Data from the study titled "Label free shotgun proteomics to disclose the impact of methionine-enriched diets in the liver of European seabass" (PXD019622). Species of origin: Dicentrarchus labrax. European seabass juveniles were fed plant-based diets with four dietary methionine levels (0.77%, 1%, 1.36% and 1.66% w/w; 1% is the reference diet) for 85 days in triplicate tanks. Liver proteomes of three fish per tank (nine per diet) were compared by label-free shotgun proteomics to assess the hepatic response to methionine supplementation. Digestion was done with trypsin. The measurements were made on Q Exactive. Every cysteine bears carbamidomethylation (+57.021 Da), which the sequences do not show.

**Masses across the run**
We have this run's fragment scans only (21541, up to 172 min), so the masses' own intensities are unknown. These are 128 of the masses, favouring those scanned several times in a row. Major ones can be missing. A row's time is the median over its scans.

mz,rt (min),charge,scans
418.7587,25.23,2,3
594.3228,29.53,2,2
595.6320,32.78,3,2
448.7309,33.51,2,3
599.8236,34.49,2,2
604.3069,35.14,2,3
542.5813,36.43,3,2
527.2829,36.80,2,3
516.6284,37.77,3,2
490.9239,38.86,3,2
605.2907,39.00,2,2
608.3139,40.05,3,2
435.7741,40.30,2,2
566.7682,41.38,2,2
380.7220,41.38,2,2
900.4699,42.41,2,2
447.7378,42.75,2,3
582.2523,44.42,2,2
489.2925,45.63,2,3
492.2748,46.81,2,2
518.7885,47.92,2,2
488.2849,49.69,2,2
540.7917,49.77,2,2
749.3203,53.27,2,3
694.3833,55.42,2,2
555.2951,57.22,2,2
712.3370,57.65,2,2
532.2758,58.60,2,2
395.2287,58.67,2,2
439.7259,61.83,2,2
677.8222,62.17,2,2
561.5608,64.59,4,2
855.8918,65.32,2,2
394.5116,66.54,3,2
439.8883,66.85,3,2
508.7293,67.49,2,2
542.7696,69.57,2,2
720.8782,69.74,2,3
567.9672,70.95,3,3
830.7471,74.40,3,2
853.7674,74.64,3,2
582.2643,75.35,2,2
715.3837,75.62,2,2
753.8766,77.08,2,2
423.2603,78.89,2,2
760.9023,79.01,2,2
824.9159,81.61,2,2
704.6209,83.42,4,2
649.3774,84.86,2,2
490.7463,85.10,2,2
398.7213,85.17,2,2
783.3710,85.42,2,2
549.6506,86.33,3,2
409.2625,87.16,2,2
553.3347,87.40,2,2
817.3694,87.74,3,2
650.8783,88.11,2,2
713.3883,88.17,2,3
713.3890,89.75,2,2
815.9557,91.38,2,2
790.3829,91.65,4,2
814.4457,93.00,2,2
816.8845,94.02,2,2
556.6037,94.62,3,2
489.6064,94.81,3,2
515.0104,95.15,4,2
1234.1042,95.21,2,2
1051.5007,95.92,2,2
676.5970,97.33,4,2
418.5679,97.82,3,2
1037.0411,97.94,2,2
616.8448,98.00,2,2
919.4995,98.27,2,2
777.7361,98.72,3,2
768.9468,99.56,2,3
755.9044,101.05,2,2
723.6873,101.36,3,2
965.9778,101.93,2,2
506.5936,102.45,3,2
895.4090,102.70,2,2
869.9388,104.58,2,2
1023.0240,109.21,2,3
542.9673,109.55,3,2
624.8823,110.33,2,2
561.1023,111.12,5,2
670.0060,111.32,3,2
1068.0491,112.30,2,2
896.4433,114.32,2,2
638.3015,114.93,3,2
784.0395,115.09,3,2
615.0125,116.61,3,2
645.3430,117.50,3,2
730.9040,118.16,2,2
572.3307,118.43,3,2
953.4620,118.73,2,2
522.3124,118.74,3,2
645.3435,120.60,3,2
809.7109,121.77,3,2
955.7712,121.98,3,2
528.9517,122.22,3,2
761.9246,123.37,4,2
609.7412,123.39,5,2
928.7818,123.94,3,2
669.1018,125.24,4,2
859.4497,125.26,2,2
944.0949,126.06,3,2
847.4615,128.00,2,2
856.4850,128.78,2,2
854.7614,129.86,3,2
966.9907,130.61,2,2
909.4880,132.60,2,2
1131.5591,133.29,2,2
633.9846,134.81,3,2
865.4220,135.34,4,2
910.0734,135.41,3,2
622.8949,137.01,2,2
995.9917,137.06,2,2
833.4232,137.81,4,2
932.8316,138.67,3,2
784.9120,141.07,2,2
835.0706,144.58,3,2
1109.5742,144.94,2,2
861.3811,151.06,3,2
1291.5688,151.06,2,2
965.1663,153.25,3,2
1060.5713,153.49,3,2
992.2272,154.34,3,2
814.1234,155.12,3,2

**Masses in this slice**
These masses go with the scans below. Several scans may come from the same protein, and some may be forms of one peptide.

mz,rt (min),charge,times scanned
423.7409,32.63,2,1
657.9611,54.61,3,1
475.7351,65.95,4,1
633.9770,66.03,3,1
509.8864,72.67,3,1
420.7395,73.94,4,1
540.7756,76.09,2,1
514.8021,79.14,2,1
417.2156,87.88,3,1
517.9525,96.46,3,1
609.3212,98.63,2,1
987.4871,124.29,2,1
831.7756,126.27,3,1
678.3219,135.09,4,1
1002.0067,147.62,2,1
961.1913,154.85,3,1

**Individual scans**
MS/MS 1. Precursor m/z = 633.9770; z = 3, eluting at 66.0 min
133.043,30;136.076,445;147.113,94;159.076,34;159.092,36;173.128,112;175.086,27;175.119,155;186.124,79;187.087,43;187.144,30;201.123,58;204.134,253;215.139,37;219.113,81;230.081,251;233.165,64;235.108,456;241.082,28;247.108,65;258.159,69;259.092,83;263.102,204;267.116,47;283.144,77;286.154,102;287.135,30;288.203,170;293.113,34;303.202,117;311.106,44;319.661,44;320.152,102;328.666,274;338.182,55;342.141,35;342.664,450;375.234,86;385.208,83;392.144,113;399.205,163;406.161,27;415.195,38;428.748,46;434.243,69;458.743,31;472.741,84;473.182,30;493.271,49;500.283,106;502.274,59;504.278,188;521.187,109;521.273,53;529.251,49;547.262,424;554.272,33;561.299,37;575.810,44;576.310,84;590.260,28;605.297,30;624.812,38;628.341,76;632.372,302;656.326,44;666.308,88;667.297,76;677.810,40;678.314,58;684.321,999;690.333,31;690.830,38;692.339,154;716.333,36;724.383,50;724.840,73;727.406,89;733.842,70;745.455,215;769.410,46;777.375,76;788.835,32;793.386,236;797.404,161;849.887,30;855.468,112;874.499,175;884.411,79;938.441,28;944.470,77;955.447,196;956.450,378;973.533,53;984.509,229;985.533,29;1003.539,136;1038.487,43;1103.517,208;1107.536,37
Interpreted peaks: 147.113 -> y1, 204.134 -> y2, 303.202 -> y3, 434.243 -> y4, 521.273 -> y5, 692.339 -> y7, 793.386 -> y8, 956.450 -> y9, 1103.517 -> y10, 547.262 -> b4, 684.321 -> b5, 342.664 -> b5^2, 797.404 -> b6, 399.205 -> b6^2, 944.470 -> b7, 472.741 -> b7^2, 1107.536 -> b8, 554.272 -> b8^2, 690.333 -> b11^2, 733.842 -> b12^2, 186.124 -> y2-H2O, 938.441 -> y9-H2O, 529.251 -> b4-H2O, 666.308 -> b5-H2O, 667.297 -> b5-NH3, 724.840 -> b12-H2O^2, 656.326 -> a5, 769.410 -> a6, 159.076 -> internal TG, 235.108 -> internal FD-CO, 263.102 -> internal FD, 136.076 -> Y immonium, 690.830 -> b11^2 M+1
Putative peptide: QRFDHIFYTGNSMVGK (prob. 0.99)
From: Aldehyde dehydrogenase (aldh3a2b, A0A8C4D9G3)

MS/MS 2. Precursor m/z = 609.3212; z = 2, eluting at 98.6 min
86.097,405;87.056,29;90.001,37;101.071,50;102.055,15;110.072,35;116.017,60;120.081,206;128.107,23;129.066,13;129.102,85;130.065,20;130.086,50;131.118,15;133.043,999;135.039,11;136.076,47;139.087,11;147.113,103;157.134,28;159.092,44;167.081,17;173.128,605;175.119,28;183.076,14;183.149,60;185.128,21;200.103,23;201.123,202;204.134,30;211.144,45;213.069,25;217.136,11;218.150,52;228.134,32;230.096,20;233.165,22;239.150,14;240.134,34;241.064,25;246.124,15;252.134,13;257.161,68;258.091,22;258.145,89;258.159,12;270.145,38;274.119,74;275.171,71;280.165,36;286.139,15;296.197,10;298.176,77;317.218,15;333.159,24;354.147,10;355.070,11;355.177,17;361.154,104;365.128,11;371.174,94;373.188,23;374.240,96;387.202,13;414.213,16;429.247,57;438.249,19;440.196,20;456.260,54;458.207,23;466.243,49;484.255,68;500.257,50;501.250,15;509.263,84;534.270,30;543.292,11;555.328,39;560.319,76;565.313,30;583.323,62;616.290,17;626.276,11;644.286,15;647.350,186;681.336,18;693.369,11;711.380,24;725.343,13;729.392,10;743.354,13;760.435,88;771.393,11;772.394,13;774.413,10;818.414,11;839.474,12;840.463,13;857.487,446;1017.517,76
Interpreted peaks: 147.113 -> y1, 275.171 -> y2, 374.240 -> y3, 560.319 -> y4, 647.350 -> y5, 760.435 -> y6, 857.487 -> y7, 429.247 -> y7^2, 1017.517 -> y8, 509.263 -> y8^2, 201.123 -> b2, 361.154 -> b3, 458.207 -> b4, 129.102 -> y1-H2O, 130.086 -> y1-NH3, 257.161 -> y2-H2O, 258.145 -> y2-NH3, 543.292 -> y4-NH3, 839.474 -> y7-H2O, 840.463 -> y7-NH3, 500.257 -> y8-H2O^2, 440.196 -> b4-H2O, 173.128 -> a2, 333.159 -> a3, 183.149 -> internal PL-CO, 211.144 -> internal PL, 228.134 -> internal VQ, 230.096 -> internal CP-CO, 246.124 -> internal SW-CO, 258.091 -> internal CP, 274.119 -> internal SW, 280.165 -> internal PLS-H2O, 298.176 -> internal PLS, 355.177 -> internal SWV-H2O, 371.174 -> internal LCP, 373.188 -> internal SWV, 387.202 -> internal LSW, 414.213 -> internal WVQ, 484.255 -> internal LCPL, 583.323 -> internal PLSWV, 711.380 -> internal PLSWVQ, 86.097 -> L/I immonium, 101.071 -> Q immonium, 133.043 -> C(cam) immonium, 159.092 -> W immonium
Putative peptide: SLCPLSWVQK (prob. 0.99)
From: Cytochrome c oxidase subunit (CX6B1, E6ZGT4)

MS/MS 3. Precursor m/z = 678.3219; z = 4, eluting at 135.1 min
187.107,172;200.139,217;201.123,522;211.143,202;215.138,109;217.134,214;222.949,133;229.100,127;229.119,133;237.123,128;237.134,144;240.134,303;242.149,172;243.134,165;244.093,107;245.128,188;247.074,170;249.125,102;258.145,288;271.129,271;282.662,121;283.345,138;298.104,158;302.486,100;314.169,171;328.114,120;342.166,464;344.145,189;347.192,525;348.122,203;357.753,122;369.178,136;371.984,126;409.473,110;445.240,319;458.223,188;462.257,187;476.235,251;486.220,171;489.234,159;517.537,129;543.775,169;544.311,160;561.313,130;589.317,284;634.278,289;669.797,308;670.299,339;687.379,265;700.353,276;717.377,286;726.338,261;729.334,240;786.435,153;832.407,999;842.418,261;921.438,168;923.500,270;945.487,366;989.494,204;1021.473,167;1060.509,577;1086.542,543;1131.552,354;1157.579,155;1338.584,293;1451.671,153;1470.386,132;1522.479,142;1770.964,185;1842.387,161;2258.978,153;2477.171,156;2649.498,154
Interpreted peaks: 347.192 -> y3, 476.235 -> y4, 589.317 -> y5, 717.377 -> y6, 832.407 -> y7, 945.487 -> y8, 1060.509 -> y9, 1131.552 -> y10, 258.145 -> b2, 1021.473 -> b8, 634.278 -> b10^2, 1338.584 -> b11, 669.797 -> b11^2, 1451.671 -> b12, 726.338 -> b12^2, 458.223 -> y4-H2O, 700.353 -> y6-NH3, 240.134 -> b2-H2O, 314.169 -> internal LEA, 344.145 -> internal DID, 348.122 -> internal TMD, 486.220 -> internal DQLE, 670.299 -> b11^2 M+1
Putative peptide: KEKEFEETMDALQADIDQLEAEK (prob. 0.99)
From: Dynactin subunit 1 (LOC127379281, A0A8C4EDC8)

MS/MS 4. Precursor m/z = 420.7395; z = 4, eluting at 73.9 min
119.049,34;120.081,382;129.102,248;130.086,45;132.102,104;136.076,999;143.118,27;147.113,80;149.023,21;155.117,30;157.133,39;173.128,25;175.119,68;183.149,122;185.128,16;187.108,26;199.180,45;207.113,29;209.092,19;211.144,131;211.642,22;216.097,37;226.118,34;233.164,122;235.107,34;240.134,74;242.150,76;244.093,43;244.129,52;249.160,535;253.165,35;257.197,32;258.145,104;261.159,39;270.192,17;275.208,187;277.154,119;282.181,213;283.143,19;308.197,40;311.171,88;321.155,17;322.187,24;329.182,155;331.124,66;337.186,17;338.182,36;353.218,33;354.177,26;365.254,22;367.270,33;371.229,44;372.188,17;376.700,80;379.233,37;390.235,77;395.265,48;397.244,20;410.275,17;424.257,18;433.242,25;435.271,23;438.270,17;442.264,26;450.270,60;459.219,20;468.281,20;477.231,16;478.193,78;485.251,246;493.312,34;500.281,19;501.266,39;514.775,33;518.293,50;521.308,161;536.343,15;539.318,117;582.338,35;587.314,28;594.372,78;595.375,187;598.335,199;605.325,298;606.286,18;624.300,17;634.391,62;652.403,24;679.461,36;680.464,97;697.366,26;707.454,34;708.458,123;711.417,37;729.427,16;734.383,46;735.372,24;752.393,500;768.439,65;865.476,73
Interpreted peaks: 147.113 -> y1, 275.208 -> y2, 390.235 -> y3, 518.293 -> y4, 605.325 -> y5, 752.393 -> y6, 376.700 -> y6^2, 865.476 -> y7, 433.242 -> y7^2, 514.775 -> y8^2, 258.145 -> b2, 468.281 -> b4, 539.318 -> b5, 652.403 -> b6, 129.102 -> y1-H2O, 130.086 -> y1-NH3, 257.197 -> y2-H2O, 187.108 -> y3-NH3^2, 500.281 -> y4-H2O, 501.266 -> y4-NH3, 587.314 -> y5-H2O, 734.383 -> y6-H2O, 735.372 -> y6-NH3, 240.134 -> b2-H2O, 337.186 -> b3-H2O, 450.270 -> b4-H2O, 521.308 -> b5-H2O, 261.159 -> b5-H2O^2, 634.391 -> b6-H2O, 157.133 -> internal LA-CO, 183.149 -> internal PL-CO, 185.128 -> internal LA, 207.113 -> internal FS-CO, 211.144 -> internal PL, 216.097 -> internal SQ, 235.107 -> internal FS, 244.093 -> internal QD, 244.129 -> internal DK, 249.160 -> internal LY-CO, 277.154 -> internal LY, 282.181 -> internal PLA, 331.124 -> internal SQD, 372.188 -> internal QDK, 395.265 -> internal PLAL, 410.275 -> internal KPLA, 459.219 -> internal SQDK, 478.193 -> internal FSQD, 120.081 -> F immonium, 136.076 -> Y immonium
Putative peptide: EKPLALYIFSQDKK (prob. 0.99)
From: Aldehyde dehydrogenase (aldh3a2b, A0A8C4D9G3)
Looks chimeric with: AGLIFYR [z=2] - 175.119 -> y1, 242.150 -> b3, 338.182 -> y2, 485.251 -> y3, 598.335 -> y4, 711.417 -> y5, 768.439 -> y6

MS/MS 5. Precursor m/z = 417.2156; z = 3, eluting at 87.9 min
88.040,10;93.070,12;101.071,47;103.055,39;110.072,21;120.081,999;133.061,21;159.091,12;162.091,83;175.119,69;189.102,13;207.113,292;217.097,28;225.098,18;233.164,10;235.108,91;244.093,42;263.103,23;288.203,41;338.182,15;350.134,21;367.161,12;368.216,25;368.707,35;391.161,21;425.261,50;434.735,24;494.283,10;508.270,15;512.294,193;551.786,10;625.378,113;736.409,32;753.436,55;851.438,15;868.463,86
Interpreted peaks: 175.119 -> y1, 288.203 -> y2, 425.261 -> y3, 512.294 -> y4, 625.378 -> y5, 753.436 -> y6, 868.463 -> y7, 434.735 -> y7^2, 508.270 -> y8^2, 551.786 -> y9^2, 235.108 -> b2, 494.283 -> y4-H2O, 736.409 -> y6-NH3, 368.216 -> y6-H2O^2, 368.707 -> y6-NH3^2, 851.438 -> y7-NH3, 217.097 -> b2-H2O, 207.113 -> a2, 225.098 -> internal SH, 244.093 -> internal DQ, 263.103 -> internal FD, 338.182 -> internal LSH, 350.134 -> internal SFD, 391.161 -> internal FDQ, 88.040 -> D immonium, 101.071 -> Q immonium, 110.072 -> H immonium, 120.081 -> F immonium
Putative peptide: FSFDQLSHLR (prob. 0.99)
From: Aldehyde dehydrogenase (aldh3a2b, A0A8C4D9G3)

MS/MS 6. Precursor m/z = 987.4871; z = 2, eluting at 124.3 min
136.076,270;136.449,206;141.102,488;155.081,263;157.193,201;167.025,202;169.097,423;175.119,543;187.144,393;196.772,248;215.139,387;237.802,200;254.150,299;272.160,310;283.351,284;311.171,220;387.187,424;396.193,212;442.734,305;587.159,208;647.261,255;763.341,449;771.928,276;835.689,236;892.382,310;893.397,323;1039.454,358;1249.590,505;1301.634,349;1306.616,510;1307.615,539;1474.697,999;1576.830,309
Interpreted peaks: 175.119 -> y1, 763.341 -> y7, 892.382 -> y8, 1039.454 -> y9, 1249.590 -> y11, 1306.616 -> y12, 1474.697 -> y14, 215.139 -> b2, 272.160 -> b3, 254.150 -> b3-H2O, 187.144 -> a2, 141.102 -> internal PA-CO, 155.081 -> internal GP, 169.097 -> internal PA, 387.187 -> internal TGLD, 1307.615 -> y12 M+1
Putative peptide: ITGLDPAGPLFEGMSPTDR (prob. 0.99)
From: Hepatic triacylglycerol lipase (lipca, A0A8P4GMC1)

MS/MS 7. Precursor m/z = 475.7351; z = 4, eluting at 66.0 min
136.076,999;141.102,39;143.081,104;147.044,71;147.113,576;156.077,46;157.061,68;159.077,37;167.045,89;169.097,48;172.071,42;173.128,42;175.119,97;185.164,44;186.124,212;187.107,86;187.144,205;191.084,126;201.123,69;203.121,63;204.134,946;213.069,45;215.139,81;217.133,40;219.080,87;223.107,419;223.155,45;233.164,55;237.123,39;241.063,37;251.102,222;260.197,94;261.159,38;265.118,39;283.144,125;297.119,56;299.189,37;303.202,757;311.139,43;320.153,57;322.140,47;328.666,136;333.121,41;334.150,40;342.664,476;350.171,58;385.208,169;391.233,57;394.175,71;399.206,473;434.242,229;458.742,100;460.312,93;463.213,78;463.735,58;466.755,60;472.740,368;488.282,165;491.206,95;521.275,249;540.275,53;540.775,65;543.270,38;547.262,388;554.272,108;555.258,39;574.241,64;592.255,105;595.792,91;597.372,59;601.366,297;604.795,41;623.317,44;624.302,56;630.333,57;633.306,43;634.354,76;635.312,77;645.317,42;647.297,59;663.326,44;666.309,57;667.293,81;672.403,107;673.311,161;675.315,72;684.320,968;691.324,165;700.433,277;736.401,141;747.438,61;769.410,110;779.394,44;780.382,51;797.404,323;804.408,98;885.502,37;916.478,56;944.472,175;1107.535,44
The same neutral mass as scan 1, in a different charge state and at about the same time. Shared peaks include that scan's b7^2, b8, b8^2, y1, y2, y3, y4 and y5.
Interpreted peaks: 147.113 -> y1, 204.134 -> y2, 303.202 -> y3, 434.242 -> y4, 521.275 -> y5, 635.312 -> y6, 547.262 -> b4, 684.320 -> b5, 342.664 -> b5^2, 797.404 -> b6, 399.206 -> b6^2, 944.472 -> b7, 472.740 -> b7^2, 1107.535 -> b8, 554.272 -> b8^2, 604.795 -> b9^2, 633.306 -> b10^2, 186.124 -> y2-H2O, 187.107 -> y2-NH3, 675.315 -> y7-NH3, 666.309 -> b5-H2O, 667.293 -> b5-NH3, 334.150 -> b5-NH3^2, 779.394 -> b6-H2O, 780.382 -> b6-NH3, 463.735 -> b7-H2O^2, 595.792 -> b9-H2O^2, 624.302 -> b10-H2O^2, 769.410 -> a6, 916.478 -> a7, 159.077 -> internal TG, 172.071 -> internal GN, 191.084 -> internal SM-CO, 219.080 -> internal SM, 233.164 -> internal IF-CO, 237.123 -> internal YT-CO, 261.159 -> internal IF, 265.118 -> internal YT, 283.144 -> internal FY-CO, 311.139 -> internal FY, 322.140 -> internal YTG, 333.121 -> internal NSM, 136.076 -> Y immonium
Putative peptide: QRFDHIFYTGNSMVGK (prob. 0.99)
From: Aldehyde dehydrogenase (aldh3a2b, A0A8C4D9G3)

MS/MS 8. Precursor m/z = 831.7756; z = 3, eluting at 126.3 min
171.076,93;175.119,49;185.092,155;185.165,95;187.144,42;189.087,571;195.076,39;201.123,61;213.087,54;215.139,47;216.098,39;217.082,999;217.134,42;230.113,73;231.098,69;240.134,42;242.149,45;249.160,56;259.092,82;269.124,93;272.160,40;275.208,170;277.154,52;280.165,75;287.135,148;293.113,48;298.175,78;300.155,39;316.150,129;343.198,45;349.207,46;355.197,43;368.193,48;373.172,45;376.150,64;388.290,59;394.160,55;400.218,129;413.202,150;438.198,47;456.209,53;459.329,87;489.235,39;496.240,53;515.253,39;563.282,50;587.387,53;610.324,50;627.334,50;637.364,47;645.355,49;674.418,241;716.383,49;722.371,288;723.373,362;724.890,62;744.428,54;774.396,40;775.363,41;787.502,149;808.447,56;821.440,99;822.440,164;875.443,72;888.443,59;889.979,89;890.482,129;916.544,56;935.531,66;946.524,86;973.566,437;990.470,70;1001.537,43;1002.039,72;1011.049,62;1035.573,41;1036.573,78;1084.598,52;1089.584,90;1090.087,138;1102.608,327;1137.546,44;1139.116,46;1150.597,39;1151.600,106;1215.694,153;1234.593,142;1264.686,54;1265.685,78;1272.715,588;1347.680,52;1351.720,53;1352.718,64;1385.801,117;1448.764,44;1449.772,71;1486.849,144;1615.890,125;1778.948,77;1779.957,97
Interpreted peaks: 275.208 -> y2, 388.290 -> y3, 459.329 -> y4, 587.387 -> y5, 674.418 -> y6, 787.502 -> y7, 916.544 -> y8, 973.566 -> y9, 1102.608 -> y10, 1215.694 -> y11, 1272.715 -> y12, 1385.801 -> y13, 1486.849 -> y14, 1615.890 -> y15, 808.447 -> y15^2, 1778.948 -> y16, 889.979 -> y16^2, 946.524 -> y17^2, 1089.584 -> y20^2, 1139.116 -> y21^2, 217.082 -> b2, 316.150 -> b3, 373.172 -> b4, 1084.598 -> y10-H2O, 1001.537 -> y18-H2O^2, 1002.039 -> y18-NH3^2, 456.209 -> b5-H2O, 189.087 -> a2, 187.144 -> internal TL-CO, 201.123 -> internal IS, 213.087 -> internal ET-H2O, 215.139 -> internal TL, 216.098 -> internal SQ, 230.113 -> internal TQ, 231.098 -> internal ET, 242.149 -> internal QL, 249.160 -> internal LY-CO, 269.124 -> internal GTQ-H2O, 272.160 -> internal TLG, 277.154 -> internal LY, 287.135 -> internal GTQ, 293.113 -> internal YE, 300.155 -> internal GLE, 343.198 -> internal TQL, 376.150 -> internal YET-H2O, 394.160 -> internal YET, 400.218 -> internal GTQL, 890.482 -> y16^2 M+1, 1090.087 -> y20^2 M+1, 1779.957 -> y16 M+1
Putative peptide: SEVGTQLYETLGLEGEISQAIKK (prob. 0.99)
From: Aldehyde dehydrogenase (aldh3a2b, A0A8C4D9G3)
Looks chimeric with: LVPSLDTIVPFETTK [z=2] - 349.207 -> y3, 722.371 -> y6, 821.440 -> y7, 1035.573 -> y9, 1150.597 -> y10

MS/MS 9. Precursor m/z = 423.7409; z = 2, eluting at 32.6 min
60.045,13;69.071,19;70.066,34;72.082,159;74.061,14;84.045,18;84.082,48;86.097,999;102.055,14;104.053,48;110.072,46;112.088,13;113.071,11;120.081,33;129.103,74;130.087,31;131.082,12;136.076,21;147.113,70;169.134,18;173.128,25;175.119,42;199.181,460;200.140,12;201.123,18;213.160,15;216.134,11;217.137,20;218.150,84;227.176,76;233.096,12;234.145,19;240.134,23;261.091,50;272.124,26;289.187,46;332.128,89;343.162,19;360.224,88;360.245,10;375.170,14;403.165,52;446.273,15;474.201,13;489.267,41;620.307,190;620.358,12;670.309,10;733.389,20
Interpreted peaks: 147.113 -> y1, 218.150 -> y2, 289.187 -> y3, 360.224 -> y4, 489.267 -> y5, 620.307 -> y6, 733.389 -> y7, 227.176 -> b2, 129.103 -> y1-H2O, 130.087 -> y1-NH3, 200.140 -> y2-H2O, 201.123 -> y2-NH3, 199.181 -> a2, 233.096 -> internal ME-CO, 261.091 -> internal ME, 272.124 -> internal EAA, 332.128 -> internal MEA, 343.162 -> internal EAAA, 403.165 -> internal MEAA, 84.045 -> E-H2O immonium, 84.082 -> K-NH3 immonium, 86.097 -> L/I immonium, 102.055 -> E immonium, 104.053 -> M immonium
Putative peptide: LIMEAAAK (prob. 0.99)
From: Aldehyde dehydrogenase (aldh3a2b, A0A8C4D9G3)

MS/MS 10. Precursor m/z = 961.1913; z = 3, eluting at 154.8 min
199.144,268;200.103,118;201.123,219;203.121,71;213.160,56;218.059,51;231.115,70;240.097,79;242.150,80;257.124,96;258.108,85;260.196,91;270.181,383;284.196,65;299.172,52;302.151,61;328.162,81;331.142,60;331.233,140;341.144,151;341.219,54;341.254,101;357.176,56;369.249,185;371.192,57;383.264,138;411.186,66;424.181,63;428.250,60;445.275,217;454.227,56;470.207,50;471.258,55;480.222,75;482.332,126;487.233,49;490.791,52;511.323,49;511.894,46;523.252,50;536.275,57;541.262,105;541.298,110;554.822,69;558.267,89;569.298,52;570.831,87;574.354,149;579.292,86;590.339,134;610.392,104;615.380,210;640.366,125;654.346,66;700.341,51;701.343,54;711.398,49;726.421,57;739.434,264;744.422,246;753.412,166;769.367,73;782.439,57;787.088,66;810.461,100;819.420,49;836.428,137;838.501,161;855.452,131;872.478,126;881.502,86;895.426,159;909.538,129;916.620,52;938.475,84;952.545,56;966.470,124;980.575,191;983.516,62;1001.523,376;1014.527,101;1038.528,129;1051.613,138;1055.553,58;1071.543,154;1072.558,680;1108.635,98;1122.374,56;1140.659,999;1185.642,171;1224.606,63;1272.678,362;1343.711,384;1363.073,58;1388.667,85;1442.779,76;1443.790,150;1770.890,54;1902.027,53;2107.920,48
Interpreted peaks: 260.196 -> y2, 331.233 -> y3, 445.275 -> y4, 615.380 -> y6, 744.422 -> y7, 872.478 -> y8, 1001.523 -> y9, 1072.558 -> y10, 1185.642 -> y11, 1272.678 -> y12, 1343.711 -> y13, 1442.779 -> y14, 199.144 -> b2, 270.181 -> b3, 369.249 -> b4, 482.332 -> b5, 610.392 -> b6, 739.434 -> b7, 838.501 -> b8, 909.538 -> b9, 980.575 -> b10, 1051.613 -> b11, 1108.635 -> b12, 428.250 -> y4-NH3, 855.452 -> y8-NH3, 983.516 -> y9-H2O, 341.254 -> a4, 200.103 -> internal AQ, 201.123 -> internal SL, 203.121 -> internal MV-CO, 213.160 -> internal VL, 231.115 -> internal MV, 240.097 -> internal QE-H2O, 242.150 -> internal LQ, 257.124 -> internal GAQ, 258.108 -> internal QE, 284.196 -> internal AVL, 299.172 -> internal LNA, 302.151 -> internal MVA, 328.162 -> internal AGAQ, 331.142 -> internal AQM, 341.219 -> internal VLQ, 357.176 -> internal QEV, 371.192 -> internal LQE, 383.264 -> internal VAVL, 1443.790 -> y14 M+1
Putative peptide: VVAVLQEVAAAGAQMVASLAEQEGLNALK at M+1 (prob. 0.99)
From: Dynactin subunit 1 (LOC127379281, A0A8C4EDC8)

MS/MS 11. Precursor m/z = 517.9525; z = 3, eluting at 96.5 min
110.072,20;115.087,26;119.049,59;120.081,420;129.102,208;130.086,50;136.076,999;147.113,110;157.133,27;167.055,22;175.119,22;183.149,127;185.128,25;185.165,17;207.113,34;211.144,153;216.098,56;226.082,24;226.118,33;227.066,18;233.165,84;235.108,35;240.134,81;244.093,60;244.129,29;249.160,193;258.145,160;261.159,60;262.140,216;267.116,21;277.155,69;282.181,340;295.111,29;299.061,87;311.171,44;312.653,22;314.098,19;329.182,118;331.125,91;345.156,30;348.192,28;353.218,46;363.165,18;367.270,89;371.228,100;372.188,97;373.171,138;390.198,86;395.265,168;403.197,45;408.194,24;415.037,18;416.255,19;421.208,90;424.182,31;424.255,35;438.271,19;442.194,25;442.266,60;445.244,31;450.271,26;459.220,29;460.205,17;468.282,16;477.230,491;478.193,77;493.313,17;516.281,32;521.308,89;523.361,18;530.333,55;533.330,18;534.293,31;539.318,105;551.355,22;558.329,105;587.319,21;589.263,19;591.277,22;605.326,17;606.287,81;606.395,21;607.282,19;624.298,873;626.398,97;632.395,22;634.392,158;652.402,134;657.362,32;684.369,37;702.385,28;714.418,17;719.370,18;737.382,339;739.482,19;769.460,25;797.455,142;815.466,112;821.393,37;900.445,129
Compared with scan 4, this peptide measures about 128.09 Da lighter. Shared peaks include that scan's b2, b4, b5, b6 and y1. Shifted by that mass, divided by the ion's charge: scan 4's y3 to 262.140 (y2 here), y4 to 390.198 (y3 here), y5 to 477.230 (y4 here), y6 to 624.298 (y5 here), y6^2 to 312.653 (y5^2 here).
Interpreted peaks: 147.113 -> y1, 262.140 -> y2, 390.198 -> y3, 477.230 -> y4, 624.298 -> y5, 312.653 -> y5^2, 737.382 -> y6, 900.445 -> y7, 258.145 -> b2, 468.282 -> b4, 539.318 -> b5, 652.402 -> b6, 815.466 -> b7, 129.102 -> y1-H2O, 130.086 -> y1-NH3, 244.129 -> y2-H2O, 372.188 -> y3-H2O, 373.171 -> y3-NH3, 459.220 -> y4-H2O, 460.205 -> y4-NH3, 606.287 -> y5-H2O, 719.370 -> y6-H2O, 240.134 -> b2-H2O, 450.271 -> b4-H2O, 521.308 -> b5-H2O, 261.159 -> b5-H2O^2, 634.392 -> b6-H2O, 797.455 -> b7-H2O, 157.133 -> internal LA-CO, 183.149 -> internal PL-CO, 185.128 -> internal LA, 207.113 -> internal FS-CO, 211.144 -> internal PL, 216.098 -> internal SQ, 235.108 -> internal FS, 244.093 -> internal QD, 249.160 -> internal LY-CO, 277.155 -> internal LY, 282.181 -> internal PLA, 331.125 -> internal SQD, 345.156 -> internal FSQ-H2O, 348.192 -> internal ALY, 363.165 -> internal FSQ, 395.265 -> internal PLAL, 478.193 -> internal FSQD, 558.329 -> internal PLALY, 120.081 -> F immonium, 136.076 -> Y immonium
Putative peptide: EKPLALYIFSQDK (prob. 0.98)
From: Aldehyde dehydrogenase (aldh3a2b, A0A8C4D9G3)

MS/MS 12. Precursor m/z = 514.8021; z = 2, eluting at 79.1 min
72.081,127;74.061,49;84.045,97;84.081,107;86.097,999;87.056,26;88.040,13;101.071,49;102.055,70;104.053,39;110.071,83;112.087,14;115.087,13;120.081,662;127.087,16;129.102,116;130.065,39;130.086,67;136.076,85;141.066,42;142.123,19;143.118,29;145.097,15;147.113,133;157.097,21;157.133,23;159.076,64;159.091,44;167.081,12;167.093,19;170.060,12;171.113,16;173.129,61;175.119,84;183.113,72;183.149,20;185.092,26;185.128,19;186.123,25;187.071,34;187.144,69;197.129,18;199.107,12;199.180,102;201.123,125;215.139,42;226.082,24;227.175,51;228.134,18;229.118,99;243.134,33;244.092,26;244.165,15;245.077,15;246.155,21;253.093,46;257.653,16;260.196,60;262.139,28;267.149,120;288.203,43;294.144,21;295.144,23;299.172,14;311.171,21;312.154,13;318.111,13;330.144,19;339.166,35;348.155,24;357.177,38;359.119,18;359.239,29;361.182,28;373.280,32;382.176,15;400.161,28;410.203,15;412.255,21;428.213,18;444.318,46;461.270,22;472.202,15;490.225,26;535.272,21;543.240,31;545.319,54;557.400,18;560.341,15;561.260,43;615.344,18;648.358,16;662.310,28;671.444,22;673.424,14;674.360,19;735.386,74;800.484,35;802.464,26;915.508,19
Interpreted peaks: 147.113 -> y1, 260.196 -> y2, 373.280 -> y3, 444.318 -> y4, 557.400 -> y5, 671.444 -> y6, 800.484 -> y7, 915.508 -> y8, 229.118 -> b2, 472.202 -> b4, 129.102 -> y1-H2O, 130.086 -> y1-NH3, 201.123 -> a2, 299.172 -> internal NLA, 359.119 -> internal DEN, 412.255 -> internal NLAL, 428.213 -> internal ENLA, 84.045 -> E-H2O immonium, 84.081 -> K-NH3 immonium, 86.097 -> L/I immonium, 87.056 -> N immonium, 88.040 -> D immonium, 102.055 -> E immonium
Putative peptide: LDENLALLK (prob. 0.99)
From: Dynactin subunit 1 (LOC127379281, A0A8C4EDC8)
Looks chimeric with: ENLEWLAR [z=2] - 175.119 -> y1, 244.092 -> b2, 246.155 -> y2, 357.177 -> b3, 359.239 -> y3, 545.319 -> y4, 674.360 -> y5

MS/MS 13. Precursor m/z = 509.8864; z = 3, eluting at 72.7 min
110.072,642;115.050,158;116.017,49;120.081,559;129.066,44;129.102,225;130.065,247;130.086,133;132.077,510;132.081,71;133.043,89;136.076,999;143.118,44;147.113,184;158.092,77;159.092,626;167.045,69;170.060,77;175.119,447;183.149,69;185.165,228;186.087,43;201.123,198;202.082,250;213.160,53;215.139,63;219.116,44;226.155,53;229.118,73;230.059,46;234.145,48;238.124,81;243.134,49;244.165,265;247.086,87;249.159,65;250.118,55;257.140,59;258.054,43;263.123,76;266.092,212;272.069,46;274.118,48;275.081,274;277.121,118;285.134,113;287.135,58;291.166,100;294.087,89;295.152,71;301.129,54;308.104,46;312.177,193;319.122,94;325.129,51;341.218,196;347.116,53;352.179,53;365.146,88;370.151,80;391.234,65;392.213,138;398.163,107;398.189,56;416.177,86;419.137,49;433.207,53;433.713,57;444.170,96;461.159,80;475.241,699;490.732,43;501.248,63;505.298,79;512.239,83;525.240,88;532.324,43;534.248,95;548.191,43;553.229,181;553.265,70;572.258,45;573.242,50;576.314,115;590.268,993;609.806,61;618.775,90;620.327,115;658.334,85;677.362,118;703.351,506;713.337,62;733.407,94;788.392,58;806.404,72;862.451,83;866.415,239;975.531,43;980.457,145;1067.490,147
Interpreted peaks: 175.119 -> y1, 312.177 -> y2, 475.241 -> y3, 238.124 -> y3^2, 590.268 -> y4, 703.351 -> y5, 352.179 -> y5^2, 866.415 -> y6, 433.713 -> y6^2, 980.457 -> y7, 490.732 -> y7^2, 1067.490 -> y8, 534.248 -> y8^2, 275.081 -> b2, 461.159 -> b3, 548.191 -> b4, 158.092 -> y1-NH3, 295.152 -> y2-NH3, 572.258 -> y4-H2O, 573.242 -> y4-NH3, 525.240 -> y8-H2O^2, 618.775 -> y9-NH3^2, 258.054 -> b2-NH3, 247.086 -> a2, 201.123 -> internal LD-CO, 202.082 -> internal SN, 229.118 -> internal LD, 274.118 -> internal WS, 301.129 -> internal YH, 319.122 -> internal CW-CO, 347.116 -> internal CW, 365.146 -> internal SNY, 110.072 -> H immonium, 133.043 -> C(cam) immonium, 136.076 -> Y immonium, 159.092 -> W immonium
Putative peptide: NCWSNYLDYHR (prob. 0.99)
From: Cytochrome c oxidase subunit (CX6B1, E6ZGT4)
Looks chimeric with: VIQCFAETGQFPK [z=3] - 147.113 -> y1, 213.160 -> b2, 244.165 -> y2, 341.218 -> b3, 391.234 -> y3, 501.248 -> b4, 576.314 -> y5, 677.362 -> y6, 806.404 -> y7

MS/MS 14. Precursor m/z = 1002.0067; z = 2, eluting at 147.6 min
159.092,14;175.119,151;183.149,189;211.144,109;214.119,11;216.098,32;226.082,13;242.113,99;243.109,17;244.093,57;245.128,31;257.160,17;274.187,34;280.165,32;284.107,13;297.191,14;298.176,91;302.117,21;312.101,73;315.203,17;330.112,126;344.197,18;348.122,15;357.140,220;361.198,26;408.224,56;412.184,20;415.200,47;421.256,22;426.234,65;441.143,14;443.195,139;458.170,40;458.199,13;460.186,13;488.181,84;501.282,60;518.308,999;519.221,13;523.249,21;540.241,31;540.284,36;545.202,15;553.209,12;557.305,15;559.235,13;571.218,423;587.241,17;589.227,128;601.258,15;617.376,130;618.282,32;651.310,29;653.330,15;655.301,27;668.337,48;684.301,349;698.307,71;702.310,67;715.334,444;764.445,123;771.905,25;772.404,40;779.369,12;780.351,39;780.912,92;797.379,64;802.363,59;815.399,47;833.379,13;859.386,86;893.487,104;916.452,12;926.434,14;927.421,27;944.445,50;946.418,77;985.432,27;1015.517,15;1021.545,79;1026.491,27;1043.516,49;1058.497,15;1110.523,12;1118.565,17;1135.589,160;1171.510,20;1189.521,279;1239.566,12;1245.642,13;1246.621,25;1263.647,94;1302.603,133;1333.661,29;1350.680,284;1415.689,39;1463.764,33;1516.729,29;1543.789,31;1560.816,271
Interpreted peaks: no ion series assigned
Putative peptide: no peptide assigned

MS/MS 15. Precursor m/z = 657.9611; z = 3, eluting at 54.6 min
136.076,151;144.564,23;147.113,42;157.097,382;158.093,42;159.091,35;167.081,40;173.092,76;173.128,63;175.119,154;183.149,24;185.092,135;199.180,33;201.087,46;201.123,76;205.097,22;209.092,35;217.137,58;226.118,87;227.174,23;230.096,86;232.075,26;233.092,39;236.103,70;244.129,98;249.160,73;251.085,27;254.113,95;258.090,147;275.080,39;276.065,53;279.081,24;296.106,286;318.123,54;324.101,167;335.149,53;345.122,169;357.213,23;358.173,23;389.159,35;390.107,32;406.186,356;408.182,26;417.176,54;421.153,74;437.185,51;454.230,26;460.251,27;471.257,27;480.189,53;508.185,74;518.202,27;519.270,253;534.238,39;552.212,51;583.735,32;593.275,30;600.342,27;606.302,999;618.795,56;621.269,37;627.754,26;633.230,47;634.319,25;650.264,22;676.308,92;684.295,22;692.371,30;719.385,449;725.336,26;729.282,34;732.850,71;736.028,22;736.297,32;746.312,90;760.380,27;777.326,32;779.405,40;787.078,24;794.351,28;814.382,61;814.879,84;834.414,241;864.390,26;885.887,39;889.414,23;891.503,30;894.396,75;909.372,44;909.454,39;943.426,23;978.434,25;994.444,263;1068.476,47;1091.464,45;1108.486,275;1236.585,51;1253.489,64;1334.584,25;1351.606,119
Interpreted peaks: 175.119 -> y1, 335.149 -> y2, 406.186 -> y3, 519.270 -> y4, 606.302 -> y5, 719.385 -> y6, 834.414 -> y7, 994.444 -> y8, 1108.486 -> y9, 1236.585 -> y10, 618.795 -> y10^2, 1351.606 -> y11, 676.308 -> y11^2, 732.850 -> y12^2, 814.382 -> y13^2, 894.396 -> y14^2, 185.092 -> b2, 345.122 -> b3, 508.185 -> b4, 621.269 -> b5, 736.297 -> b6, 864.390 -> b7, 978.434 -> b8, 1253.489 -> b10, 158.093 -> y1-NH3, 318.123 -> y2-NH3, 389.159 -> y3-NH3, 1091.464 -> y9-NH3, 1334.584 -> y11-NH3, 885.887 -> y14-NH3^2, 167.081 -> b2-H2O, 157.097 -> a2, 480.189 -> a4, 593.275 -> a5, 173.128 -> internal IS-CO, 201.123 -> internal IS, 230.096 -> internal PC-CO, 232.075 -> internal AC, 244.129 -> internal DK, 258.090 -> internal PC, 275.080 -> internal NC, 276.065 -> internal CD, 296.106 -> internal CY-CO, 324.101 -> internal CY, 357.213 -> internal IDK, 358.173 -> internal DKN, 390.107 -> internal NCD, 421.153 -> internal PCY, 437.185 -> internal CYI, 471.257 -> internal IDKN, 518.202 -> internal DKNC, 534.238 -> internal PCYI, 552.212 -> internal CYID, 136.076 -> Y immonium, 814.879 -> y13^2 M+1
Putative peptide: SPCYIDKNCDISIACR (prob. 0.99)
From: Aldehyde dehydrogenase (aldh3a2b, A0A8C4D9G3)

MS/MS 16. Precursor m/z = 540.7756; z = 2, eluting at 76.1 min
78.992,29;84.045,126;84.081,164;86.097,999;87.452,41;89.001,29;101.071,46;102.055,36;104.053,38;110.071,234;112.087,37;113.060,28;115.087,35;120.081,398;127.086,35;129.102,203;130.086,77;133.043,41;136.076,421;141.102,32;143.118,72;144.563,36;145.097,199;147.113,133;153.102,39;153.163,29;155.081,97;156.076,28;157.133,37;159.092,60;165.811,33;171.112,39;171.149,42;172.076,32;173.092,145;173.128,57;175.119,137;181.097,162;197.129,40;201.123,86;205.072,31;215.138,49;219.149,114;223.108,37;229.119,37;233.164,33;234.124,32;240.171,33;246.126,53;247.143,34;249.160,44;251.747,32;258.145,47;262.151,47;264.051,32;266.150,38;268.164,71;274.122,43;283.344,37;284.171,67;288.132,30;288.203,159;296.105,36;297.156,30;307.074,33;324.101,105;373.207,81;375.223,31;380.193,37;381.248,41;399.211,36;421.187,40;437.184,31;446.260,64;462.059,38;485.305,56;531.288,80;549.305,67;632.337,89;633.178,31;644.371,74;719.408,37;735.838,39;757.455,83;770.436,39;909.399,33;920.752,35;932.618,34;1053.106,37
Interpreted peaks: 175.119 -> y1, 288.203 -> y2, 531.288 -> y5, 266.150 -> y5^2, 644.371 -> y6, 757.455 -> y7, 324.101 -> b2, 437.184 -> b3, 296.105 -> a2, 86.097 -> L/I immonium, 112.087 -> R-NH3 immonium, 133.043 -> C(cam) immonium, 136.076 -> Y immonium
Putative peptide: YCIIGADLR (prob. 0.90)
From: Leucine carboxyl methyltransferase 1 (lcmt1, A0A8C4EXC2)

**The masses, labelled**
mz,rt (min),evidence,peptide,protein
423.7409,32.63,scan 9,LIMEAAAK,aldh3a2b
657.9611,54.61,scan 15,SPCYIDKNCDISIACR,aldh3a2b
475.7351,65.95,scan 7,QRFDHIFYTGNSMVGK,aldh3a2b
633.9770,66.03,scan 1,QRFDHIFYTGNSMVGK,aldh3a2b
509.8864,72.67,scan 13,NCWSNYLDYHR,CX6B1
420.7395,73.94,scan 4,EKPLALYIFSQDKK,aldh3a2b
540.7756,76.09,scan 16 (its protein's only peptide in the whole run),YCIIGADLR,lcmt1 (rests on one peptide)
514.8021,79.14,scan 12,LDENLALLK,Dynactin subunit 1 (A0A8C4EDC8)
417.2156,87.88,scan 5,FSFDQLSHLR,aldh3a2b
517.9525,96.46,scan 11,EKPLALYIFSQDK,aldh3a2b
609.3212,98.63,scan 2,SLCPLSWVQK,CX6B1
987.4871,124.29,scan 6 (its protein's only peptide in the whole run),ITGLDPAGPLFEGMSPTDR,lipca (rests on one peptide)
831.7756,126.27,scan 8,SEVGTQLYETLGLEGEISQAIKK,aldh3a2b
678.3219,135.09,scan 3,KEKEFEETMDALQADIDQLEAEK,Dynactin subunit 1 (A0A8C4EDC8)
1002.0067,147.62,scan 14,no label,-
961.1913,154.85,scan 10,VVAVLQEVAAAGAQMVASLAEQEGLNALK at M+1,Dynactin subunit 1 (A0A8C4EDC8)

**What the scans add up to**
- Scans 1, 4, 5, 7, 8, 9, 11 and 15: 7 peptides of Aldehyde dehydrogenase (aldh3a2b, A0A8C4D9G3). These scans cover residues 55-77, 179-202, 215-230, 359-372 and 417-426 of its 508 residues.
- Scans 2 and 13: 2 peptides of Cytochrome c oxidase subunit (CX6B1, E6ZGT4). These scans cover residues 29-39 and 63-72 of its 86 residues.
- Scans 3, 10 and 12: 3 peptides of Dynactin subunit 1 (LOC127379281, A0A8C4EDC8). These scans cover residues 812-840, 973-981 and 983-1005 of its 1246 residues.